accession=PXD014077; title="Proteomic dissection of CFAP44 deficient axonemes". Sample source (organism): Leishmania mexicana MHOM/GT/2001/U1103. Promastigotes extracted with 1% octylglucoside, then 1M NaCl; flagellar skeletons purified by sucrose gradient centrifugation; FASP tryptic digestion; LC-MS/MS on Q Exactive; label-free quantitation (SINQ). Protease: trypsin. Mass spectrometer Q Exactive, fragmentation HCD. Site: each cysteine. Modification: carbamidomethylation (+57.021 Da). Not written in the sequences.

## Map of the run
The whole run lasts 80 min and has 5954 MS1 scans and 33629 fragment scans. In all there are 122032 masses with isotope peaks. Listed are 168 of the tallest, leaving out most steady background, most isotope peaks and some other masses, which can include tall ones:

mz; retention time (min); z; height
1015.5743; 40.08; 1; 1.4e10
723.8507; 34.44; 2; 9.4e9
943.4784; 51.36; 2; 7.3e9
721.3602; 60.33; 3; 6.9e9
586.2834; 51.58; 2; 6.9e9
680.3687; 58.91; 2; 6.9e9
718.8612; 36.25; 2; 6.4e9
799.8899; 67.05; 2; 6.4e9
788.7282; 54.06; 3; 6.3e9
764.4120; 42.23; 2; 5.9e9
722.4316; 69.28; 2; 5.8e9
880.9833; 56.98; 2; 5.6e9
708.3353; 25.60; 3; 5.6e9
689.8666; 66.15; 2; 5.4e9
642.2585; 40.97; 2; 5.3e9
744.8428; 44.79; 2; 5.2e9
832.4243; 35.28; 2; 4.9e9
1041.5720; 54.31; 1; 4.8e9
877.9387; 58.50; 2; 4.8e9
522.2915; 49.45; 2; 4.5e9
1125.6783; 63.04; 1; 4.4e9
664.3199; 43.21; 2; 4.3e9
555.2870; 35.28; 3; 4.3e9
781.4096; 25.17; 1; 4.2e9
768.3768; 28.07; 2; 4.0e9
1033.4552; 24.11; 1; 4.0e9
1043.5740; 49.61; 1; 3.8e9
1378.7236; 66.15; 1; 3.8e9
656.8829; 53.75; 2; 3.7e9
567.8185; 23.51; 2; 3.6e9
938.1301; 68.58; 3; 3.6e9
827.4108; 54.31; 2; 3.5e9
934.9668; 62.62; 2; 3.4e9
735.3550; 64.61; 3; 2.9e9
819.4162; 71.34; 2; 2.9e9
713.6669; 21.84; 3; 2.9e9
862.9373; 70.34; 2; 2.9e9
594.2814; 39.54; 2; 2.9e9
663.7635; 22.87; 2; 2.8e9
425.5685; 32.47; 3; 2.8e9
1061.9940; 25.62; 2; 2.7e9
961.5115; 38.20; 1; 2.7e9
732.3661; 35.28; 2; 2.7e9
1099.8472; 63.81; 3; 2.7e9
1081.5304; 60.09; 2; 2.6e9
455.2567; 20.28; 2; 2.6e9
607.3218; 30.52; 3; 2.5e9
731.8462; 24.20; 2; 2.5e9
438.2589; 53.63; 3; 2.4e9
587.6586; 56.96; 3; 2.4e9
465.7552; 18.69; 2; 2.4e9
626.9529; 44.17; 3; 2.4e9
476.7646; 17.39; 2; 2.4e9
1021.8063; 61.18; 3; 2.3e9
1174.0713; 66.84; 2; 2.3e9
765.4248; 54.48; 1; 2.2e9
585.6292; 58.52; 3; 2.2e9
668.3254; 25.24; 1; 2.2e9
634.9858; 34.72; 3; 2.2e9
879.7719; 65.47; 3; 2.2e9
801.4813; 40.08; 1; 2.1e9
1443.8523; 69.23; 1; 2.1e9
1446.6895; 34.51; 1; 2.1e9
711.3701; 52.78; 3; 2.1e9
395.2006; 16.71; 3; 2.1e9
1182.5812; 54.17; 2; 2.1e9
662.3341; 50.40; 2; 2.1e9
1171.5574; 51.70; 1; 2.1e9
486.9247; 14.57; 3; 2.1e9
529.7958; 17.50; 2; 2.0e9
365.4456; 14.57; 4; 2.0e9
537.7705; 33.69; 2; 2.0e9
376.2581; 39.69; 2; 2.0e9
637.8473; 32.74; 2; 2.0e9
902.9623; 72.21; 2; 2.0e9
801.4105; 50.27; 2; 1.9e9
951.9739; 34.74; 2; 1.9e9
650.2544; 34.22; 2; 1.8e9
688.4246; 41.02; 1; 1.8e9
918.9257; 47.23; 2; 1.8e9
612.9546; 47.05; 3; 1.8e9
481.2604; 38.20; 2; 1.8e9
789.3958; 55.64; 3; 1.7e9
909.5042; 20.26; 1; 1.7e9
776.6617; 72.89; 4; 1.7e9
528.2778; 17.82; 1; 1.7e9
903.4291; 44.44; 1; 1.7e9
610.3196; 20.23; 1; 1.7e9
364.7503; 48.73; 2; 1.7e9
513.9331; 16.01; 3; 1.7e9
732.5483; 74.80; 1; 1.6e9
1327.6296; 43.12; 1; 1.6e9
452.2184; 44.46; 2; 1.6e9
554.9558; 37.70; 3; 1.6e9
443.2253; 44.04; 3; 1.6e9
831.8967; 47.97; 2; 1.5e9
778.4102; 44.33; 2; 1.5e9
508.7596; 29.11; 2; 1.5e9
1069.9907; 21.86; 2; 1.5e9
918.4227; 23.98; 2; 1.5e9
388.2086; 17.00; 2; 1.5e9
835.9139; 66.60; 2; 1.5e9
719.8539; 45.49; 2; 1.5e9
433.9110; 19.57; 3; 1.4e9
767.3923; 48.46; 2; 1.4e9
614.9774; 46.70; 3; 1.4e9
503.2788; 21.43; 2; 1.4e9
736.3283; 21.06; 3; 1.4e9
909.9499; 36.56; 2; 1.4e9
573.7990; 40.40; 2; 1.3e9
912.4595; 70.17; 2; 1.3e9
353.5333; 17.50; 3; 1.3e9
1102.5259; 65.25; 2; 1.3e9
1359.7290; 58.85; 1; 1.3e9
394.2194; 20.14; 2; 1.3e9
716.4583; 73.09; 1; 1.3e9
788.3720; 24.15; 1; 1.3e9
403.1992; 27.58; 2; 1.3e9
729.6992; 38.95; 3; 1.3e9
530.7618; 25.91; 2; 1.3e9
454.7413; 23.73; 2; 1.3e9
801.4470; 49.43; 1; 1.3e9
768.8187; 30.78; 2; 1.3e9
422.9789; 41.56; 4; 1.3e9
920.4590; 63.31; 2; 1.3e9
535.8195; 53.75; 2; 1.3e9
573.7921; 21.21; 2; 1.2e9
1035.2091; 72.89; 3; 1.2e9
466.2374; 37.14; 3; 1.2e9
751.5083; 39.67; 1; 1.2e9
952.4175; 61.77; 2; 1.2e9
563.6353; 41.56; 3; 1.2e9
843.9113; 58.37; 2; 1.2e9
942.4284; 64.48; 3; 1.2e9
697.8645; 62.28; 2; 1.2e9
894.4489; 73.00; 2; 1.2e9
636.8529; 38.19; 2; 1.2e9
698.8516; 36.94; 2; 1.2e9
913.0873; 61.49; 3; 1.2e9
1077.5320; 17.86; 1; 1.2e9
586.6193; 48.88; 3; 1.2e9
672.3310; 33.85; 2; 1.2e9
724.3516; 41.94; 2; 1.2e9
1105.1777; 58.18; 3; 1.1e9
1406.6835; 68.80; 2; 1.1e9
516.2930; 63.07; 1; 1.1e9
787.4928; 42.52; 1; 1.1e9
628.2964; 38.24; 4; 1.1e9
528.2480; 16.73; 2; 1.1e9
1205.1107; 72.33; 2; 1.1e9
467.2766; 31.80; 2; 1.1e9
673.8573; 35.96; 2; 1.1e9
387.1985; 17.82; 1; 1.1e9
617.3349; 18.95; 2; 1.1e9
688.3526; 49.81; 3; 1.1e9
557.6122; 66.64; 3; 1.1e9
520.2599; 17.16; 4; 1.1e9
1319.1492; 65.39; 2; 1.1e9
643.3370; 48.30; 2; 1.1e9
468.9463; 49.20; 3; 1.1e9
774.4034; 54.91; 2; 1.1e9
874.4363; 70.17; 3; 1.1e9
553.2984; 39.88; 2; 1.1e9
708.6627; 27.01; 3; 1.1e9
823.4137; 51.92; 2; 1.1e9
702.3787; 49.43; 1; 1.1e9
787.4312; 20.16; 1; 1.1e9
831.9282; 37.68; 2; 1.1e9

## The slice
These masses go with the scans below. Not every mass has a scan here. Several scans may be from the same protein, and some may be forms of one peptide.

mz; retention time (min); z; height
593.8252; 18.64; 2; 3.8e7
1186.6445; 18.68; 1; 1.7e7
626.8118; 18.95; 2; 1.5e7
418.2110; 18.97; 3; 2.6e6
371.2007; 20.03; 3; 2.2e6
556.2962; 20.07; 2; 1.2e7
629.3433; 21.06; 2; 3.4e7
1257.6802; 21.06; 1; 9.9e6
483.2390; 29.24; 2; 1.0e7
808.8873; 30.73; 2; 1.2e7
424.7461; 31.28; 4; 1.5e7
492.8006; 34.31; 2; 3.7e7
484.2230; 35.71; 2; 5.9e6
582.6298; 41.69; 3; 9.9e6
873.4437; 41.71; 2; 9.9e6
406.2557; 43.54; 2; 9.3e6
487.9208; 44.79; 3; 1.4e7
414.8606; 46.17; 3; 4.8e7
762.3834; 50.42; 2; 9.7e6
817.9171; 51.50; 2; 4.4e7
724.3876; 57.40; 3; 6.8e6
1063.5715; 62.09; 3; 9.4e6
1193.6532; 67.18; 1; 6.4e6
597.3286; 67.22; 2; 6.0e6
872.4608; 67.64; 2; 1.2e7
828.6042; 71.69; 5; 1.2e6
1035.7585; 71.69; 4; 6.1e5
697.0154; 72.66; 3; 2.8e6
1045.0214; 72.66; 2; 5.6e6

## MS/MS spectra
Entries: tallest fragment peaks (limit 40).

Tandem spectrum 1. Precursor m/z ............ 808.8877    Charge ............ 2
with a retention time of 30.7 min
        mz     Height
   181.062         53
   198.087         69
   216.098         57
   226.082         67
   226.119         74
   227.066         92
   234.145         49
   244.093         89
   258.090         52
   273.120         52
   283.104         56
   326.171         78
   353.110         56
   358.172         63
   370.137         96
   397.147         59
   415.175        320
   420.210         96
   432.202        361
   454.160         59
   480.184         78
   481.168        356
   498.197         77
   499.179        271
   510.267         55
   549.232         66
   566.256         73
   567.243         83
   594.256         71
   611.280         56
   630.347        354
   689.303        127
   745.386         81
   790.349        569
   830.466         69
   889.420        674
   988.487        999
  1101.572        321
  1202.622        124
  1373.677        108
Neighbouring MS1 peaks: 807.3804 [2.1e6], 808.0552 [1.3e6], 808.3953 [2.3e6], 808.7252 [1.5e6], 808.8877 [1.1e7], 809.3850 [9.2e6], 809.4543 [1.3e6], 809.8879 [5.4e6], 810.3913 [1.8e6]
Fragment matches:
432.202  y3
689.303  y5
790.349  y6
889.420  y7
988.487  y8
1101.572  y9
1202.622  y10
1373.677  y12
244.093  b2
415.175  y3-NH3
226.082  b2-H2O
227.066  b2-NH3
283.104  b3-H2O
397.147  b4-H2O
498.197  b5-H2O
499.179  b5-NH3
611.280  b6-H2O
216.098  a2
273.120  a3
258.090  internal PC
Ranked matches:
  QDGNTIVVTQEPCR, very high, 99%
From: Aminopeptidase (LMXM_08_29_2240, E9ALJ9)

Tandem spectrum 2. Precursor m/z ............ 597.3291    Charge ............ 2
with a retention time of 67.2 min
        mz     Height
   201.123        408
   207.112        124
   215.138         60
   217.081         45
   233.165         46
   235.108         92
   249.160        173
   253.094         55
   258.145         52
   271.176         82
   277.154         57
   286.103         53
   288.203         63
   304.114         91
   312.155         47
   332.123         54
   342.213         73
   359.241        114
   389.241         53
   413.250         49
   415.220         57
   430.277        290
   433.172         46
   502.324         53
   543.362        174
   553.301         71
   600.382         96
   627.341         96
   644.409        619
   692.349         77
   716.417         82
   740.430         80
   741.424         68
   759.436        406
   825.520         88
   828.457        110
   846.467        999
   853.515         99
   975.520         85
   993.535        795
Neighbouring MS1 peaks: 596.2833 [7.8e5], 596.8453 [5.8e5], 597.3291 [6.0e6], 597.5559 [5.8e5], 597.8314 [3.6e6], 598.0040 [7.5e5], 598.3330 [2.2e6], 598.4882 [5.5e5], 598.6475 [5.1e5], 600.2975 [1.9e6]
Fragment matches:
288.203  y2
359.241  y3
430.277  y4
543.362  y5
644.409  y6
759.436  y7
846.467  y8
993.535  y9
201.123  b2
271.176  y2-NH3
342.213  y3-NH3
413.250  y4-NH3
741.424  y7-H2O
828.457  y8-H2O
415.220  y8-NH3^2
975.520  y9-H2O
207.112  internal FS-CO
215.138  internal TL
217.081  internal DT
235.108  internal FS
286.103  internal SDT-H2O
304.114  internal SDT
Ranked matches:
  SLFSDTLAAIR, very high, 99%
From: Aminopeptidase (LMXM_08_29_2240, E9ALJ9)

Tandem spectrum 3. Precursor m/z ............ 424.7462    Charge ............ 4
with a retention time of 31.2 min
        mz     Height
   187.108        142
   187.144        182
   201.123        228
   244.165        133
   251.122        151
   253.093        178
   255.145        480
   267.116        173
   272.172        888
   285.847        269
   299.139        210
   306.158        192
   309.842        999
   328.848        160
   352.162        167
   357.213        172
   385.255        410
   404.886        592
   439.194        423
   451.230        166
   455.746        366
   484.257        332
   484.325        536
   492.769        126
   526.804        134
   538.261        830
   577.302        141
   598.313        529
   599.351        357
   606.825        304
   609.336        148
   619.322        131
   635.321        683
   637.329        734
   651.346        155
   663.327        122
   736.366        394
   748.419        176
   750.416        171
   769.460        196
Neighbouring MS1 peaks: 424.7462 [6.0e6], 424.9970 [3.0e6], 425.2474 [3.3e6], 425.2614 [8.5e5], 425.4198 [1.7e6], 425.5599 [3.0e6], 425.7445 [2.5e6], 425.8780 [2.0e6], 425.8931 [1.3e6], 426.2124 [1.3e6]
Fragment matches: nothing assigned
Ranked matches: unidentified

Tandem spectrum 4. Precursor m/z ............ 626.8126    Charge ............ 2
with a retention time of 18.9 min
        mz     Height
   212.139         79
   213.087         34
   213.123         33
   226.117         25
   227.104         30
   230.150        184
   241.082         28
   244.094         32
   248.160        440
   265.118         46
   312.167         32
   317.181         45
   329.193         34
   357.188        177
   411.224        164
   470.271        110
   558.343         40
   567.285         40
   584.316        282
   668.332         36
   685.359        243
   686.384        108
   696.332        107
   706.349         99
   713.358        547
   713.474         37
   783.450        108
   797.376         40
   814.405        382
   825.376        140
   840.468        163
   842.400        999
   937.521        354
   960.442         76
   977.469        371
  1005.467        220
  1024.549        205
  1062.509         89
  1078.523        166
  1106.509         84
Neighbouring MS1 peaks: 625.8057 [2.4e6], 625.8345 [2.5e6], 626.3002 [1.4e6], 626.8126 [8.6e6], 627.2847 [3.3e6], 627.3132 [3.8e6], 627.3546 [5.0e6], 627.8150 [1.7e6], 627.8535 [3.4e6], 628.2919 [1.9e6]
Fragment matches:
248.160  y2
411.224  y3
357.188  b3
470.271  b4
584.316  b5
713.358  b6
842.400  b7
1005.467  b8
1106.509  b9
230.150  y2-H2O
567.285  b5-NH3
696.332  b6-NH3
825.376  b7-NH3
329.193  a3
685.359  a6
814.405  a7
977.469  a8
1078.523  a9
244.094  internal NE
265.118  internal YT
Ranked matches:
  RAELNEEYTK, very high, 99%
From: Uncharacterized protein (LMXM_07_1110, E9ALD0)
Probable second peptide in the scan: TKSPGPGAQAALR, charge 2, m/z 627.35; its peaks: b3 317.181, y8 783.450, y9 840.468, y10 937.521, y11 1024.549

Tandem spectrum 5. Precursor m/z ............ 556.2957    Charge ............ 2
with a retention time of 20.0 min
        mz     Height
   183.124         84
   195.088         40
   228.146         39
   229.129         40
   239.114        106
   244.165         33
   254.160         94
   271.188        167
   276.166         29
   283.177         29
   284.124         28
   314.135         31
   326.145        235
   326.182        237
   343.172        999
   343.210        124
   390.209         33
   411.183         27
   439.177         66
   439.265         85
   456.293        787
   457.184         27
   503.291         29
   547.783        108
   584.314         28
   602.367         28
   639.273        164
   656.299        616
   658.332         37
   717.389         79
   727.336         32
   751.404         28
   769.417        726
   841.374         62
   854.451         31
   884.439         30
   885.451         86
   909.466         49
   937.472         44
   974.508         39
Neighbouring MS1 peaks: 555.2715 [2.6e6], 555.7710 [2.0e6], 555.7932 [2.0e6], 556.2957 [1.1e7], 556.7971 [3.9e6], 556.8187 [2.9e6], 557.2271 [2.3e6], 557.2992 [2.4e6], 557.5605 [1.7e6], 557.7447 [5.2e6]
Fragment matches:
343.210  y3
456.293  y4
769.417  y7
884.439  y8
228.146  b2
343.172  b3
656.299  b6
937.472  b9
229.129  y2-NH3
326.182  y3-NH3
439.265  y4-NH3
751.404  y7-H2O
326.145  b3-NH3
639.273  b6-NH3
547.783  prec-NH3^2
284.124  internal ADP
314.135  internal DPT
Ranked matches:
  RADPTDLPAR, very high, 99%
From: Aminopeptidase (LMXM_08_29_2240, E9ALJ9)

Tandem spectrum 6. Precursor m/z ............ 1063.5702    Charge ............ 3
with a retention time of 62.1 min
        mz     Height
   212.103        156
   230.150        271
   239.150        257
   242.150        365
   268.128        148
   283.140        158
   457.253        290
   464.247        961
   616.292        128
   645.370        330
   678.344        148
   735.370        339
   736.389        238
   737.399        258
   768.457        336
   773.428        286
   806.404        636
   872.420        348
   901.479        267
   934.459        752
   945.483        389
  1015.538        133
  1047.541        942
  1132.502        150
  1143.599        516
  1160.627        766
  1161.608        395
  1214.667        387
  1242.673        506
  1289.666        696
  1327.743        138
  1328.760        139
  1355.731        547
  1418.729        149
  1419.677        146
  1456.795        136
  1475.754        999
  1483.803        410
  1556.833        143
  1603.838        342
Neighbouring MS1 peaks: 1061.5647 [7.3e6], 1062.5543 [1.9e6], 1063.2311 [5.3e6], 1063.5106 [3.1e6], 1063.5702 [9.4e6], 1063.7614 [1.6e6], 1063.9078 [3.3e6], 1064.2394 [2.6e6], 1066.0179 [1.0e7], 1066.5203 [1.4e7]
Fragment matches: nothing assigned
Ranked matches: none found

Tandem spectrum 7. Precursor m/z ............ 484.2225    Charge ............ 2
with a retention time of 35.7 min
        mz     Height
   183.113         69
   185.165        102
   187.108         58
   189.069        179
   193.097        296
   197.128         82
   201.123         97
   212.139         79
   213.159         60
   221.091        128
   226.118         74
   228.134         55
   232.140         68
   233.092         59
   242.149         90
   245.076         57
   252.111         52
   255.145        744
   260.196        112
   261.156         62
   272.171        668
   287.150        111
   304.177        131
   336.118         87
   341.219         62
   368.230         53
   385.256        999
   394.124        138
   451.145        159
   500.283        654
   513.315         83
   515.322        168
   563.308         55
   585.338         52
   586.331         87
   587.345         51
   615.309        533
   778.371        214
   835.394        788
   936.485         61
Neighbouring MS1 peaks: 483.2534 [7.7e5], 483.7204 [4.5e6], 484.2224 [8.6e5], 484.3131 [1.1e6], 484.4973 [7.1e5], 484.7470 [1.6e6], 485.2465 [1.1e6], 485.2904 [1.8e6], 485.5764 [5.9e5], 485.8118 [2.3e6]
Fragment matches:
272.171  y2
385.256  y3
500.283  y4
615.309  y5
778.371  y6
835.394  y7
189.069  b2
255.145  y2-NH3
368.230  y3-NH3
193.097  internal GY-CO
221.091  internal GY
336.118  internal GYD
394.124  internal YDD
451.145  internal GYDD
Ranked matches:
  MGYDDIPR at M+1, very high, 99%
From: Aminopeptidase (LMXM_08_29_2240, E9ALJ9)

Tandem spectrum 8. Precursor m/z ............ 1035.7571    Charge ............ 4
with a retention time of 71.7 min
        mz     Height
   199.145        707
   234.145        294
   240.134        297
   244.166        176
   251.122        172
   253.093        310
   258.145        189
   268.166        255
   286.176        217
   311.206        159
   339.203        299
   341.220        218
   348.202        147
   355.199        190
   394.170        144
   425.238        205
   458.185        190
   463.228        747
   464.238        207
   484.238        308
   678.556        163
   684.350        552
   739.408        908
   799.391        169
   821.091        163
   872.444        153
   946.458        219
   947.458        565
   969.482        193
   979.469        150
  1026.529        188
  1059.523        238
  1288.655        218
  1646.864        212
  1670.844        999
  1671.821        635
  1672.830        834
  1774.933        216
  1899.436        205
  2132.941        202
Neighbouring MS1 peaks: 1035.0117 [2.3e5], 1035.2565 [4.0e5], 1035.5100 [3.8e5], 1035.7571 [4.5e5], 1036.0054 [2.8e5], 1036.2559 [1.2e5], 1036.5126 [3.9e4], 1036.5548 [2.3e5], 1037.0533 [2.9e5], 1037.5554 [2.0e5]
Fragment matches:
234.145  y2
484.238  y4
684.350  y6
799.391  y7
946.458  y8
1059.523  y9
1288.655  y11
1670.844  y15
199.145  b2
286.176  b3
268.166  b3-H2O
339.203  b4-H2O
240.134  internal VSA-H2O
258.145  internal VSA
348.202  internal PIH
425.238  internal PVEV
463.228  internal HPVE
947.458  y8 13C
Ranked matches:
  VVSALNDDIYEHSHPVEVPIHDPGDITQIFDSISYSK at M+3, low, 45%
  VVSALN[+0.9840]DDIYEHSHPVEVPIHDPGDITQIFDSISYSK at M+2, low, 45%
From: Aminopeptidase (LMXM_08_29_2240, E9ALJ9)

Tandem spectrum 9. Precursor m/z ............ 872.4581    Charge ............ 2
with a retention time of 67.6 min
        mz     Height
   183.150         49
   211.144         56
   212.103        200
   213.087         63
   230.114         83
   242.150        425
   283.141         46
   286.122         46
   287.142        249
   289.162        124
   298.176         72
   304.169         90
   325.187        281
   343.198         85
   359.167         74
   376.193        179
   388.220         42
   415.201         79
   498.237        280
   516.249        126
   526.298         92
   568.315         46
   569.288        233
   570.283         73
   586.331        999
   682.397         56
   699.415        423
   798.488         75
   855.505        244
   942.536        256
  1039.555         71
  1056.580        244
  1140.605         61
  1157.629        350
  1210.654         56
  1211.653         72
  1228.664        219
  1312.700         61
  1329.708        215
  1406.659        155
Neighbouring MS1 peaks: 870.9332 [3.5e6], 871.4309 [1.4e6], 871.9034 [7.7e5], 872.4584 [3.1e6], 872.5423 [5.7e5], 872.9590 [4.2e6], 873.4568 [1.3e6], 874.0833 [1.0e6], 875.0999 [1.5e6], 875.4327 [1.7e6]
Fragment matches:
289.162  y3
376.193  y4
586.331  y6
699.415  y7
798.488  y8
855.505  y9
942.536  y10
1056.580  y11
1157.629  y12
1228.664  y13
1329.708  y14
287.142  b2
415.201  b3
516.249  b4
359.167  y4-NH3
568.315  y6-H2O
1039.555  y11-NH3
1140.605  y12-NH3
1210.654  y13-H2O
498.237  b4-H2O
183.150  internal LP-CO
211.144  internal LP
212.103  internal QT-H2O
230.114  internal QT
242.150  internal LQ
298.176  internal PLS
325.187  internal LQT-H2O
343.198  internal LQT
1211.653  y13-H2O 13C
Ranked matches:
  [+42.0106]-MLQTATNSGVLPLSGGR, very high, 99%
From: Uncharacterized protein (LMXM_06_1100, E9AKY9)

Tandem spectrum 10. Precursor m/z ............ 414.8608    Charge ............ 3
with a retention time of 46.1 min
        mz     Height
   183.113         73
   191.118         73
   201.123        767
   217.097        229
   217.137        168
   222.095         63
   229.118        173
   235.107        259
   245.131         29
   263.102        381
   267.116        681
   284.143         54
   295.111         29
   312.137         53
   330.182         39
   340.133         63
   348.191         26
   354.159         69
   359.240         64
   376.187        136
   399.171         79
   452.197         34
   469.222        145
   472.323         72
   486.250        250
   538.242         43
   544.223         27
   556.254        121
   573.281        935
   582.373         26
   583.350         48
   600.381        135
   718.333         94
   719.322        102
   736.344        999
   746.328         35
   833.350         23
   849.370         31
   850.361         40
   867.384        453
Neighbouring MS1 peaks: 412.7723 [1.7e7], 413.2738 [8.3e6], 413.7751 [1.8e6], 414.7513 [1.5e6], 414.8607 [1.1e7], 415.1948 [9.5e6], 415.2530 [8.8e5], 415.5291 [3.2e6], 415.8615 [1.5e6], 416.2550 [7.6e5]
Fragment matches: nothing assigned
Ranked matches: none found

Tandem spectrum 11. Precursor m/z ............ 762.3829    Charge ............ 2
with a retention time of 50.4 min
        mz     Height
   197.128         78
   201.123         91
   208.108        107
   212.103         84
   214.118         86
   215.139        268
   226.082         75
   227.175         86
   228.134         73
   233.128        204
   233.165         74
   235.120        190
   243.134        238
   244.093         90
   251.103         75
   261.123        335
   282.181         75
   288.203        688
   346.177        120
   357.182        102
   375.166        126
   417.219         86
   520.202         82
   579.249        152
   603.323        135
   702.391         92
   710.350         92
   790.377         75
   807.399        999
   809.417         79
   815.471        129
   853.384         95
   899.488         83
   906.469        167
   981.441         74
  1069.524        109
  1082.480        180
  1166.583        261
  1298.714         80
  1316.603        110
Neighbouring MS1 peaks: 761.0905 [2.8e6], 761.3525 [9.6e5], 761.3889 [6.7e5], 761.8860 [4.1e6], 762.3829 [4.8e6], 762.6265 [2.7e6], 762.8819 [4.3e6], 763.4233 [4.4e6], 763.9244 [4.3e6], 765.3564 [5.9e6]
Fragment matches:
288.203  y2
710.350  y6
807.399  y7
906.469  y8
1069.524  y9
1166.583  y10
243.134  b2
790.377  y7-NH3
215.139  a2
197.128  internal VP
212.103  internal NP
226.082  internal EN-H2O
233.128  internal PY-CO
244.093  internal EN
261.123  internal PY
375.166  internal NPY
520.202  internal PSGYD
Ranked matches:
  LENPYVPSGYDLR at M+1, very high, 99%
From: Aminopeptidase (LMXM_08_29_2240, E9ALJ9)

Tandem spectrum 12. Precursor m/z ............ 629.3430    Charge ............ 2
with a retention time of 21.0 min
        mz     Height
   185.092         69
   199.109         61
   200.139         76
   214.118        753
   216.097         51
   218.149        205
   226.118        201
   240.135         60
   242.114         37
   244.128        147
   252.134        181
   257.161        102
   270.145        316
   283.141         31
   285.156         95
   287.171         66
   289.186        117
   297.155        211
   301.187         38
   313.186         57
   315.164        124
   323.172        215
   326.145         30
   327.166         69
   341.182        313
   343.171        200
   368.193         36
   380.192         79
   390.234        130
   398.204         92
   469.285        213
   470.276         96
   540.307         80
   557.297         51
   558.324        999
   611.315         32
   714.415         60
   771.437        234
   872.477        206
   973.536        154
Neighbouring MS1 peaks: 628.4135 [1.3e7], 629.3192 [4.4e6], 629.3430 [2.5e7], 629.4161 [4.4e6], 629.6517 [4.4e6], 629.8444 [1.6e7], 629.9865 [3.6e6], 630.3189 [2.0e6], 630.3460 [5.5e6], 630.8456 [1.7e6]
Fragment matches:
218.149  y2
289.186  y3
390.234  y4
558.324  y6
714.415  y8
771.437  y9
872.477  y10
973.536  y11
214.118  b3
285.156  b4
200.139  y2-H2O
540.307  y6-H2O
368.193  b5-H2O
257.161  a4
216.097  internal TGG
226.118  internal AAT-H2O
244.128  internal AAT
252.134  internal PAT-H2O
270.145  internal PAT
301.187  internal TAK
315.164  internal AAAT
341.182  internal PATA
Ranked matches:
  AAAATTGGVPATAKA, very high, 99%
From: Uncharacterized protein (LMXM_06_1100, E9AKY9)

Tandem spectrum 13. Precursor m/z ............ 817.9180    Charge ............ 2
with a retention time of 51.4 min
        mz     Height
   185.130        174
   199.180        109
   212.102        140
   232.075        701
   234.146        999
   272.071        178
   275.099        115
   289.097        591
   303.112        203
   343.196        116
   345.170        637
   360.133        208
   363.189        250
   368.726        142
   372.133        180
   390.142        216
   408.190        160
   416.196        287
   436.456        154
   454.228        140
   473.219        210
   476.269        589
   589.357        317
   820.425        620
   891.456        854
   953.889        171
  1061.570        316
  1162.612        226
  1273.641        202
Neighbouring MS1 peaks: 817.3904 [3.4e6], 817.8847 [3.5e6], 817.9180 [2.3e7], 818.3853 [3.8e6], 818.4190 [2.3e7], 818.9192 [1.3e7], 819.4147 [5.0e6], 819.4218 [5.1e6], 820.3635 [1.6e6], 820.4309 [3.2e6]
Fragment matches:
234.146  y2
363.189  y3
476.269  y4
589.357  y5
820.425  y7
891.456  y8
1061.570  y10
1162.612  y11
185.130  b2
473.219  b4
1273.641  y12-NH3
232.075  internal AC
289.097  internal CQ
303.112  internal ACA
343.196  internal TGLA
360.133  internal ACQ
372.133  internal CQT-H2O
390.142  internal CQT
416.196  internal LACA
Ranked matches:
  IACQTGLACALIESK, very high, 99%
From: Uncharacterized protein (LMXM_06_1100, E9AKY9)

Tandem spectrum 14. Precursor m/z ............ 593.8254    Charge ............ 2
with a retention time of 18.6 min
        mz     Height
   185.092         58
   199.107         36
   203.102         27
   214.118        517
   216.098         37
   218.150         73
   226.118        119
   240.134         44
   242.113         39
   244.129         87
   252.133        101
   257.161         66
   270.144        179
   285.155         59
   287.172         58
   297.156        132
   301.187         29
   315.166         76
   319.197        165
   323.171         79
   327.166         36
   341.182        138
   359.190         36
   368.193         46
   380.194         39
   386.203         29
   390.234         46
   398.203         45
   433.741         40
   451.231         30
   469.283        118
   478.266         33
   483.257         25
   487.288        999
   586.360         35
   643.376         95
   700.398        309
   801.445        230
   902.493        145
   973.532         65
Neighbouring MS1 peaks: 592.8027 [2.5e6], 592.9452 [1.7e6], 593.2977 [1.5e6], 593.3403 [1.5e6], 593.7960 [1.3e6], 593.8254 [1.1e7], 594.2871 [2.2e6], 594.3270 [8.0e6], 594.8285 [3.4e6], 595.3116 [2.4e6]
Against scan 12, the neutral mass is about 71.04 Da lighter. Shared peaks include that scan's b3 and b4. Shifted by that mass: scan 12's y3 to 218.150 (y2 here), y4 to 319.197 (y3 here), y6 to 487.288 (y5 here), y8 to 643.376 (y7 here), y9 to 700.398 (y8 here).
Fragment matches:
218.150  y2
319.197  y3
390.234  y4
487.288  y5
586.360  y6
643.376  y7
700.398  y8
801.445  y9
902.493  y10
973.532  y11
214.118  b3
285.155  b4
386.203  b5
301.187  y3-H2O
478.266  y11-H2O^2
368.193  b5-H2O
257.161  a4
185.092  internal TT-H2O
203.102  internal TT
216.098  internal TGG
226.118  internal AAT-H2O
244.129  internal AAT
252.133  internal PAT-H2O
270.144  internal PAT
315.166  internal AAAT
341.182  internal PATA
Ranked matches:
  AAAATTGGVPATAK, very high, 99%
From: Uncharacterized protein (LMXM_06_1100, E9AKY9)

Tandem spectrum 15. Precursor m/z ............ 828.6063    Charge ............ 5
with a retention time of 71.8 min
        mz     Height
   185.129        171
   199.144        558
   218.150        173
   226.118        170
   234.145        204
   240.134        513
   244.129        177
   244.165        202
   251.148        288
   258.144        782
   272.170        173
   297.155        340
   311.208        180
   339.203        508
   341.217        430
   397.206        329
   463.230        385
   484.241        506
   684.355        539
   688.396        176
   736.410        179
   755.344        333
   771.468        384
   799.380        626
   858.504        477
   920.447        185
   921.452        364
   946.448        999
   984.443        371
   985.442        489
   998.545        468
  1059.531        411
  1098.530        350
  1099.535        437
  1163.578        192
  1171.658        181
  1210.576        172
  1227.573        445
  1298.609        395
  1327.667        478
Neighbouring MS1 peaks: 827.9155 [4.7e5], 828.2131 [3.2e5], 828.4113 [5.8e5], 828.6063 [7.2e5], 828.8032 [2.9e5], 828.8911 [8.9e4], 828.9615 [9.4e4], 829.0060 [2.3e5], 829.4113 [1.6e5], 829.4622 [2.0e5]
Fragment matches:
234.145  y2
397.206  y3
484.241  y4
684.355  y6
799.380  y7
946.448  y8
1059.531  y9
199.144  b2
339.203  b4-H2O
1099.535  b20-H2O^2
240.134  internal VSA-H2O
258.144  internal VSA
463.230  internal HPVE
Ranked matches:
  VVSALN[+0.9840]DDIYEHSHPVEVPIHDPGDITQIFDSISYSK at M+1, very low, 30%
  VVSALNDDIYEHSHPVEVPIHDPGDITQIFDSISYSK at M+2, very low, 20%
  VVSALNDDIYEHSHPVEVPIHDPGDITQ[+0.9840]IFDSISYSK at M+1, very low, 5%
From: Aminopeptidase (LMXM_08_29_2240, E9ALJ9), if the peptide is right

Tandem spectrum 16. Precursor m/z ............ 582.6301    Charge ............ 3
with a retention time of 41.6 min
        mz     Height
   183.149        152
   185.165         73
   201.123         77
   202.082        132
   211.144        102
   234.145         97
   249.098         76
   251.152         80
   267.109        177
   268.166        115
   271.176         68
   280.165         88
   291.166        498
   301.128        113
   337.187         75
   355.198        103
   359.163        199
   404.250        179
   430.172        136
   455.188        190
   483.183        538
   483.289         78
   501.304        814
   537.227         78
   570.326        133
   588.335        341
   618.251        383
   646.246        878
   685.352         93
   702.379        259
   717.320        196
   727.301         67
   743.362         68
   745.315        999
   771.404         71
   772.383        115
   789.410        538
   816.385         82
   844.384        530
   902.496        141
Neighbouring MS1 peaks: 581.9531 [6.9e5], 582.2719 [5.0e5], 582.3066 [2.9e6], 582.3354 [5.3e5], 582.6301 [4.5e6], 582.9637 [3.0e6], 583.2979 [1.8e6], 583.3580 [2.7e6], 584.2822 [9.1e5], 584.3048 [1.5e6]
Fragment matches:
234.145  y2
291.166  y3
404.250  y4
501.304  y5
251.152  y5^2
588.335  y6
702.379  y7
789.410  y8
902.496  y9
483.183  b4
646.246  b5
745.315  b6
844.384  b7
483.289  y5-H2O
570.326  y6-H2O
685.352  y7-NH3
771.404  y8-H2O
772.383  y8-NH3
727.301  b6-H2O
455.188  a4
618.251  a5
717.320  a6
816.385  a7
183.149  internal PL-CO
201.123  internal LS
202.082  internal SN
211.144  internal PL
249.098  internal EH-H2O
267.109  internal EH
268.166  internal PLG
301.128  internal HY
355.198  internal SPLG
430.172  internal EHY
Ranked matches:
  SEEHYVVLSNSPLGSK, very high, 99%
From: Aminopeptidase (LMXM_08_29_2240, E9ALJ9)

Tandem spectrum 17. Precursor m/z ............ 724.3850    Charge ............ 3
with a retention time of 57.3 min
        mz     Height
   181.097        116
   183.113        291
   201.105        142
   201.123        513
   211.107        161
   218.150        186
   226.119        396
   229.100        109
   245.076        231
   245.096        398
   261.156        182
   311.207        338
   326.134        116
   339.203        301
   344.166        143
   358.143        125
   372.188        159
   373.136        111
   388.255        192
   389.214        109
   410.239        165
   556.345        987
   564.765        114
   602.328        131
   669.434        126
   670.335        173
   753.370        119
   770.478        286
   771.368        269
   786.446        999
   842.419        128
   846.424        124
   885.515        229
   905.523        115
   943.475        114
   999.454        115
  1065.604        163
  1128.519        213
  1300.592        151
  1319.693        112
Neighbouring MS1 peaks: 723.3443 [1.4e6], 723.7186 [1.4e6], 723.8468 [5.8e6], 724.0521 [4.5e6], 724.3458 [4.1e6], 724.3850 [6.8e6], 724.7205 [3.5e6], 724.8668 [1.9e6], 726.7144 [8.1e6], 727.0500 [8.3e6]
Fragment matches:
218.150  y2
388.255  y4
556.345  y6
669.434  y7
770.478  y8
842.419  b8
943.475  b9
1300.592  b12
201.123  y2-NH3
226.119  internal PAG
339.203  internal LPAG
358.143  internal PME
410.239  internal PAGIA
670.335  internal PMLRGD
Ranked matches:
  ATPMLRGDTPMEVTLPAGIAK at M+2, high, 90%
From: Aminopeptidase (LMXM_08_29_2240, E9ALJ9)

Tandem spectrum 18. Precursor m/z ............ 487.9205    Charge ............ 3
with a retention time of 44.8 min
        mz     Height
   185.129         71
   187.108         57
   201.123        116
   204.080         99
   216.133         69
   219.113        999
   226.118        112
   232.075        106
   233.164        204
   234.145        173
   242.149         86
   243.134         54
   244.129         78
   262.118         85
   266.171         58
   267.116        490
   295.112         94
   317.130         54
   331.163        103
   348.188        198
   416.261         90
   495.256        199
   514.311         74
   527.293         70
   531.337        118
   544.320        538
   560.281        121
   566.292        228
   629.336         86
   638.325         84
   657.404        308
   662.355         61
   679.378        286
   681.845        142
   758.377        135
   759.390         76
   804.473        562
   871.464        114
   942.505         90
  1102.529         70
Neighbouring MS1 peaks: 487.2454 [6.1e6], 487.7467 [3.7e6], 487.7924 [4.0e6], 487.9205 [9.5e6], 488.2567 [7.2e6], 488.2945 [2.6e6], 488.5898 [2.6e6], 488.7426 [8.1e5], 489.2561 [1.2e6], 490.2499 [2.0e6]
Fragment matches:
531.337  y4
266.171  y4^2
560.281  y9^2
638.325  y11^2
681.845  y12^2
187.108  b2
244.129  b3
514.311  y4-NH3
629.336  y5-NH3
758.377  y6-NH3
871.464  y7-NH3
942.505  y8-NH3
1102.529  y9-NH3
226.118  b3-H2O
216.133  a3
317.130  internal GVC
Ranked matches:
  VSGVCALEDSLRR, high, 90%
From: Uncharacterized protein (LMXM_06_1100, E9AKY9)

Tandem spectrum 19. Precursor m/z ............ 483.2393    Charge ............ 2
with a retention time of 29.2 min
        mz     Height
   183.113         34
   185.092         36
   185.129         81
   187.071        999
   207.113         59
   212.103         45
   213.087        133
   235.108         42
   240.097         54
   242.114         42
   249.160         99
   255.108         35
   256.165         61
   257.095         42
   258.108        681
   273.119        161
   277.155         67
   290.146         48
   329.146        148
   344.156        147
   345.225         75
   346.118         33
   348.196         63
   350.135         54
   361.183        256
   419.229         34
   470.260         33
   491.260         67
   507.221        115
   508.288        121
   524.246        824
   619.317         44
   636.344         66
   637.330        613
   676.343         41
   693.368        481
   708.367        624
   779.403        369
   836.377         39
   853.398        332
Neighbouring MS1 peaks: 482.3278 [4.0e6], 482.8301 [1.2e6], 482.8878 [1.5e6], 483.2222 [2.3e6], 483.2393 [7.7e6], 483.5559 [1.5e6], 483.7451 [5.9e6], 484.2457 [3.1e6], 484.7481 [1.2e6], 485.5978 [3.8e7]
Fragment matches:
290.146  y2
361.183  y3
524.246  y4
637.330  y5
708.367  y6
779.403  y7
187.071  b2
258.108  b3
329.146  b4
273.119  y2-NH3
344.156  y3-NH3
507.221  y4-NH3
619.317  y5-H2O
240.097  b3-H2O
185.129  internal AL
207.113  internal YA-CO
235.108  internal YA
249.160  internal LY-CO
256.165  internal AAL
277.155  internal LY
350.135  internal YAD
419.229  internal AALY
Ranked matches:
  DAAALYADR, very high, 99%
From: Uncharacterized protein (LMXM_06_1100, E9AKY9)
Probable second peptide in the scan: LCGQYGLR, charge 2, m/z 483.75; its peaks: y3 345.225, y4 508.288, y5 636.344, y6 693.368, y7 853.398

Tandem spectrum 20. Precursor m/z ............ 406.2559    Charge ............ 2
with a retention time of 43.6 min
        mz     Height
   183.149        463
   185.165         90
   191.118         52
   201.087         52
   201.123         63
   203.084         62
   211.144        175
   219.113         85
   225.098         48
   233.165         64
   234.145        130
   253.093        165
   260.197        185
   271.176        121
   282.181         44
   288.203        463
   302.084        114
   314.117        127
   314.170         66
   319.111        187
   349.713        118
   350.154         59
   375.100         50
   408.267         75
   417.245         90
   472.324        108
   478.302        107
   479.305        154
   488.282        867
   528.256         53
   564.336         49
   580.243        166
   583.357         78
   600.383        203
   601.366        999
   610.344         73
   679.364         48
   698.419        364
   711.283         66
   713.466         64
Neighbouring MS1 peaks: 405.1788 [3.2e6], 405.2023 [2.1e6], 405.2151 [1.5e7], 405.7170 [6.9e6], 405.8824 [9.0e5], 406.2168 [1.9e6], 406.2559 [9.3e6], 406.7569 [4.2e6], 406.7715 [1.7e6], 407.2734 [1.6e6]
Fragment matches:
288.203  y2
417.245  y3
488.282  y4
601.366  y5
698.419  y6
349.713  y6^2
211.144  b2
271.176  y2-NH3
583.357  y5-H2O
183.149  a2
201.087  internal AE
282.181  internal PLA
314.170  internal LAE
Ranked matches:
  LPLAELR, high, 85%

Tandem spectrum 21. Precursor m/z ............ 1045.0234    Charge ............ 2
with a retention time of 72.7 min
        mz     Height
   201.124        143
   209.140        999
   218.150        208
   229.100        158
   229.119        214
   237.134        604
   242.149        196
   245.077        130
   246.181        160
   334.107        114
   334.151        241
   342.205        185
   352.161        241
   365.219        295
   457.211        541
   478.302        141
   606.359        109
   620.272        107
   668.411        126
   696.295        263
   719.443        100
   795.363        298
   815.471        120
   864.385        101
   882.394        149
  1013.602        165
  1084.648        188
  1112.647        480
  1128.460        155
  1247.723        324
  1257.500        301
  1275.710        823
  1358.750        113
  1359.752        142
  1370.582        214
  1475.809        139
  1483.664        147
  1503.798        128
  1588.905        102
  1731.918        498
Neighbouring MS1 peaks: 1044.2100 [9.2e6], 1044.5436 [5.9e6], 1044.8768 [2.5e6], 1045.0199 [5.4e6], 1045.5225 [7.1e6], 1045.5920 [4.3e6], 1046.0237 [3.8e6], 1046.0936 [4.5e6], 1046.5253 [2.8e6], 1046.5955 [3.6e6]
Fragment matches:
218.150  y2
365.219  y3
478.302  y4
606.359  y5
719.443  y6
237.134  b2
352.161  b3
696.295  b7
795.363  b8
882.394  b9
1128.460  b11
1257.500  b12
1370.582  b13
1483.664  b14
201.124  y2-NH3
334.151  b3-H2O
864.385  b9-H2O
209.140  a2
242.149  internal LQ
245.077  internal DE
334.107  internal SMD
Ranked matches:
  HVDAGTDVSMDELLQIFAK, very high, 99%
From: Uncharacterized protein (LMXM_06_1100, E9AKY9)

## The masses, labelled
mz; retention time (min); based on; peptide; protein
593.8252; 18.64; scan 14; AAAATTGGVPATAK; Uncharacterized protein (E9AKY9)
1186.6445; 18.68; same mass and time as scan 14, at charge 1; AAAATTGGVPATAK; Uncharacterized protein (E9AKY9)
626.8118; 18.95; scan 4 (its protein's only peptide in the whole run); RAELNEEYTK; Uncharacterized protein (E9ALD0) (rests on one peptide)
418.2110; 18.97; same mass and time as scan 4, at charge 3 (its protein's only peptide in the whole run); RAELNEEYTK; Uncharacterized protein (E9ALD0) (rests on one peptide)
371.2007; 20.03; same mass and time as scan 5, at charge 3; RADPTDLPAR; Aminopeptidase (E9ALJ9)
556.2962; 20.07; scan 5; RADPTDLPAR; Aminopeptidase (E9ALJ9)
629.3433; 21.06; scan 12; AAAATTGGVPATAKA; Uncharacterized protein (E9AKY9)
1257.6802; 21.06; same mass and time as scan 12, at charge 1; AAAATTGGVPATAKA; Uncharacterized protein (E9AKY9)
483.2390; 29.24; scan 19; DAAALYADR; Uncharacterized protein (E9AKY9)
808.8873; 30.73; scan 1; QDGNTIVVTQEPCR; Aminopeptidase (E9ALJ9)
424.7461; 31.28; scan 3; no label; -
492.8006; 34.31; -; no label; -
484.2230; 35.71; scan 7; MGYDDIPR at M+1; Aminopeptidase (E9ALJ9)
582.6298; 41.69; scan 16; SEEHYVVLSNSPLGSK; Aminopeptidase (E9ALJ9)
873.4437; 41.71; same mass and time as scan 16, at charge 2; SEEHYVVLSNSPLGSK; Aminopeptidase (E9ALJ9)
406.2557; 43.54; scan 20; LPLAELR; -
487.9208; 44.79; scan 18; VSGVCALEDSLRR; Uncharacterized protein (E9AKY9)
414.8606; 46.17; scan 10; no label; -
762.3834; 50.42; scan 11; LENPYVPSGYDLR at M+1; Aminopeptidase (E9ALJ9)
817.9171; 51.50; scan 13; IACQTGLACALIESK; Uncharacterized protein (E9AKY9)
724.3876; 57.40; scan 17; ATPMLRGDTPMEVTLPAGIAK at M+2; Aminopeptidase (E9ALJ9)
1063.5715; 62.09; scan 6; no label; -
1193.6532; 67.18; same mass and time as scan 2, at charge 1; SLFSDTLAAIR; Aminopeptidase (E9ALJ9)
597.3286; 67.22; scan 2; SLFSDTLAAIR; Aminopeptidase (E9ALJ9)
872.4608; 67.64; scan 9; [+42.0106]-MLQTATNSGVLPLSGGR; Uncharacterized protein (E9AKY9)
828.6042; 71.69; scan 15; VVSALN[+0.9840]DDIYEHSHPVEVPIHDPGDITQIFDSISYSK at M+1 (only a guess); Aminopeptidase (E9ALJ9), if the peptide is right
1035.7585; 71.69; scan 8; VVSALNDDIYEHSHPVEVPIHDPGDITQIFDSISYSK at M+3 (uncertain); Aminopeptidase (E9ALJ9)
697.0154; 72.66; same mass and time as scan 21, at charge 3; HVDAGTDVSMDELLQIFAK; Uncharacterized protein (E9AKY9)
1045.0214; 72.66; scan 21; HVDAGTDVSMDELLQIFAK; Uncharacterized protein (E9AKY9)

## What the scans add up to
- Scans 1, 2, 5, 7, 8, 11, 16 and 17: 8 peptides of Aminopeptidase (LMXM_08_29_2240, E9ALJ9). These scans cover residues 9-21, 159-174, 351-387, 457-470, 498-518, 558-576 and 703-712 of its 868 residues. Scan 15 may belong here too.
- Scans 9, 12, 13, 14, 18, 19 and 21: 7 peptides of Uncharacterized protein (LMXM_06_1100, E9AKY9). These scans cover residues 1-17, 62-80, 84-92, 96-110, 165-177 and 288-302 of its 302 residues.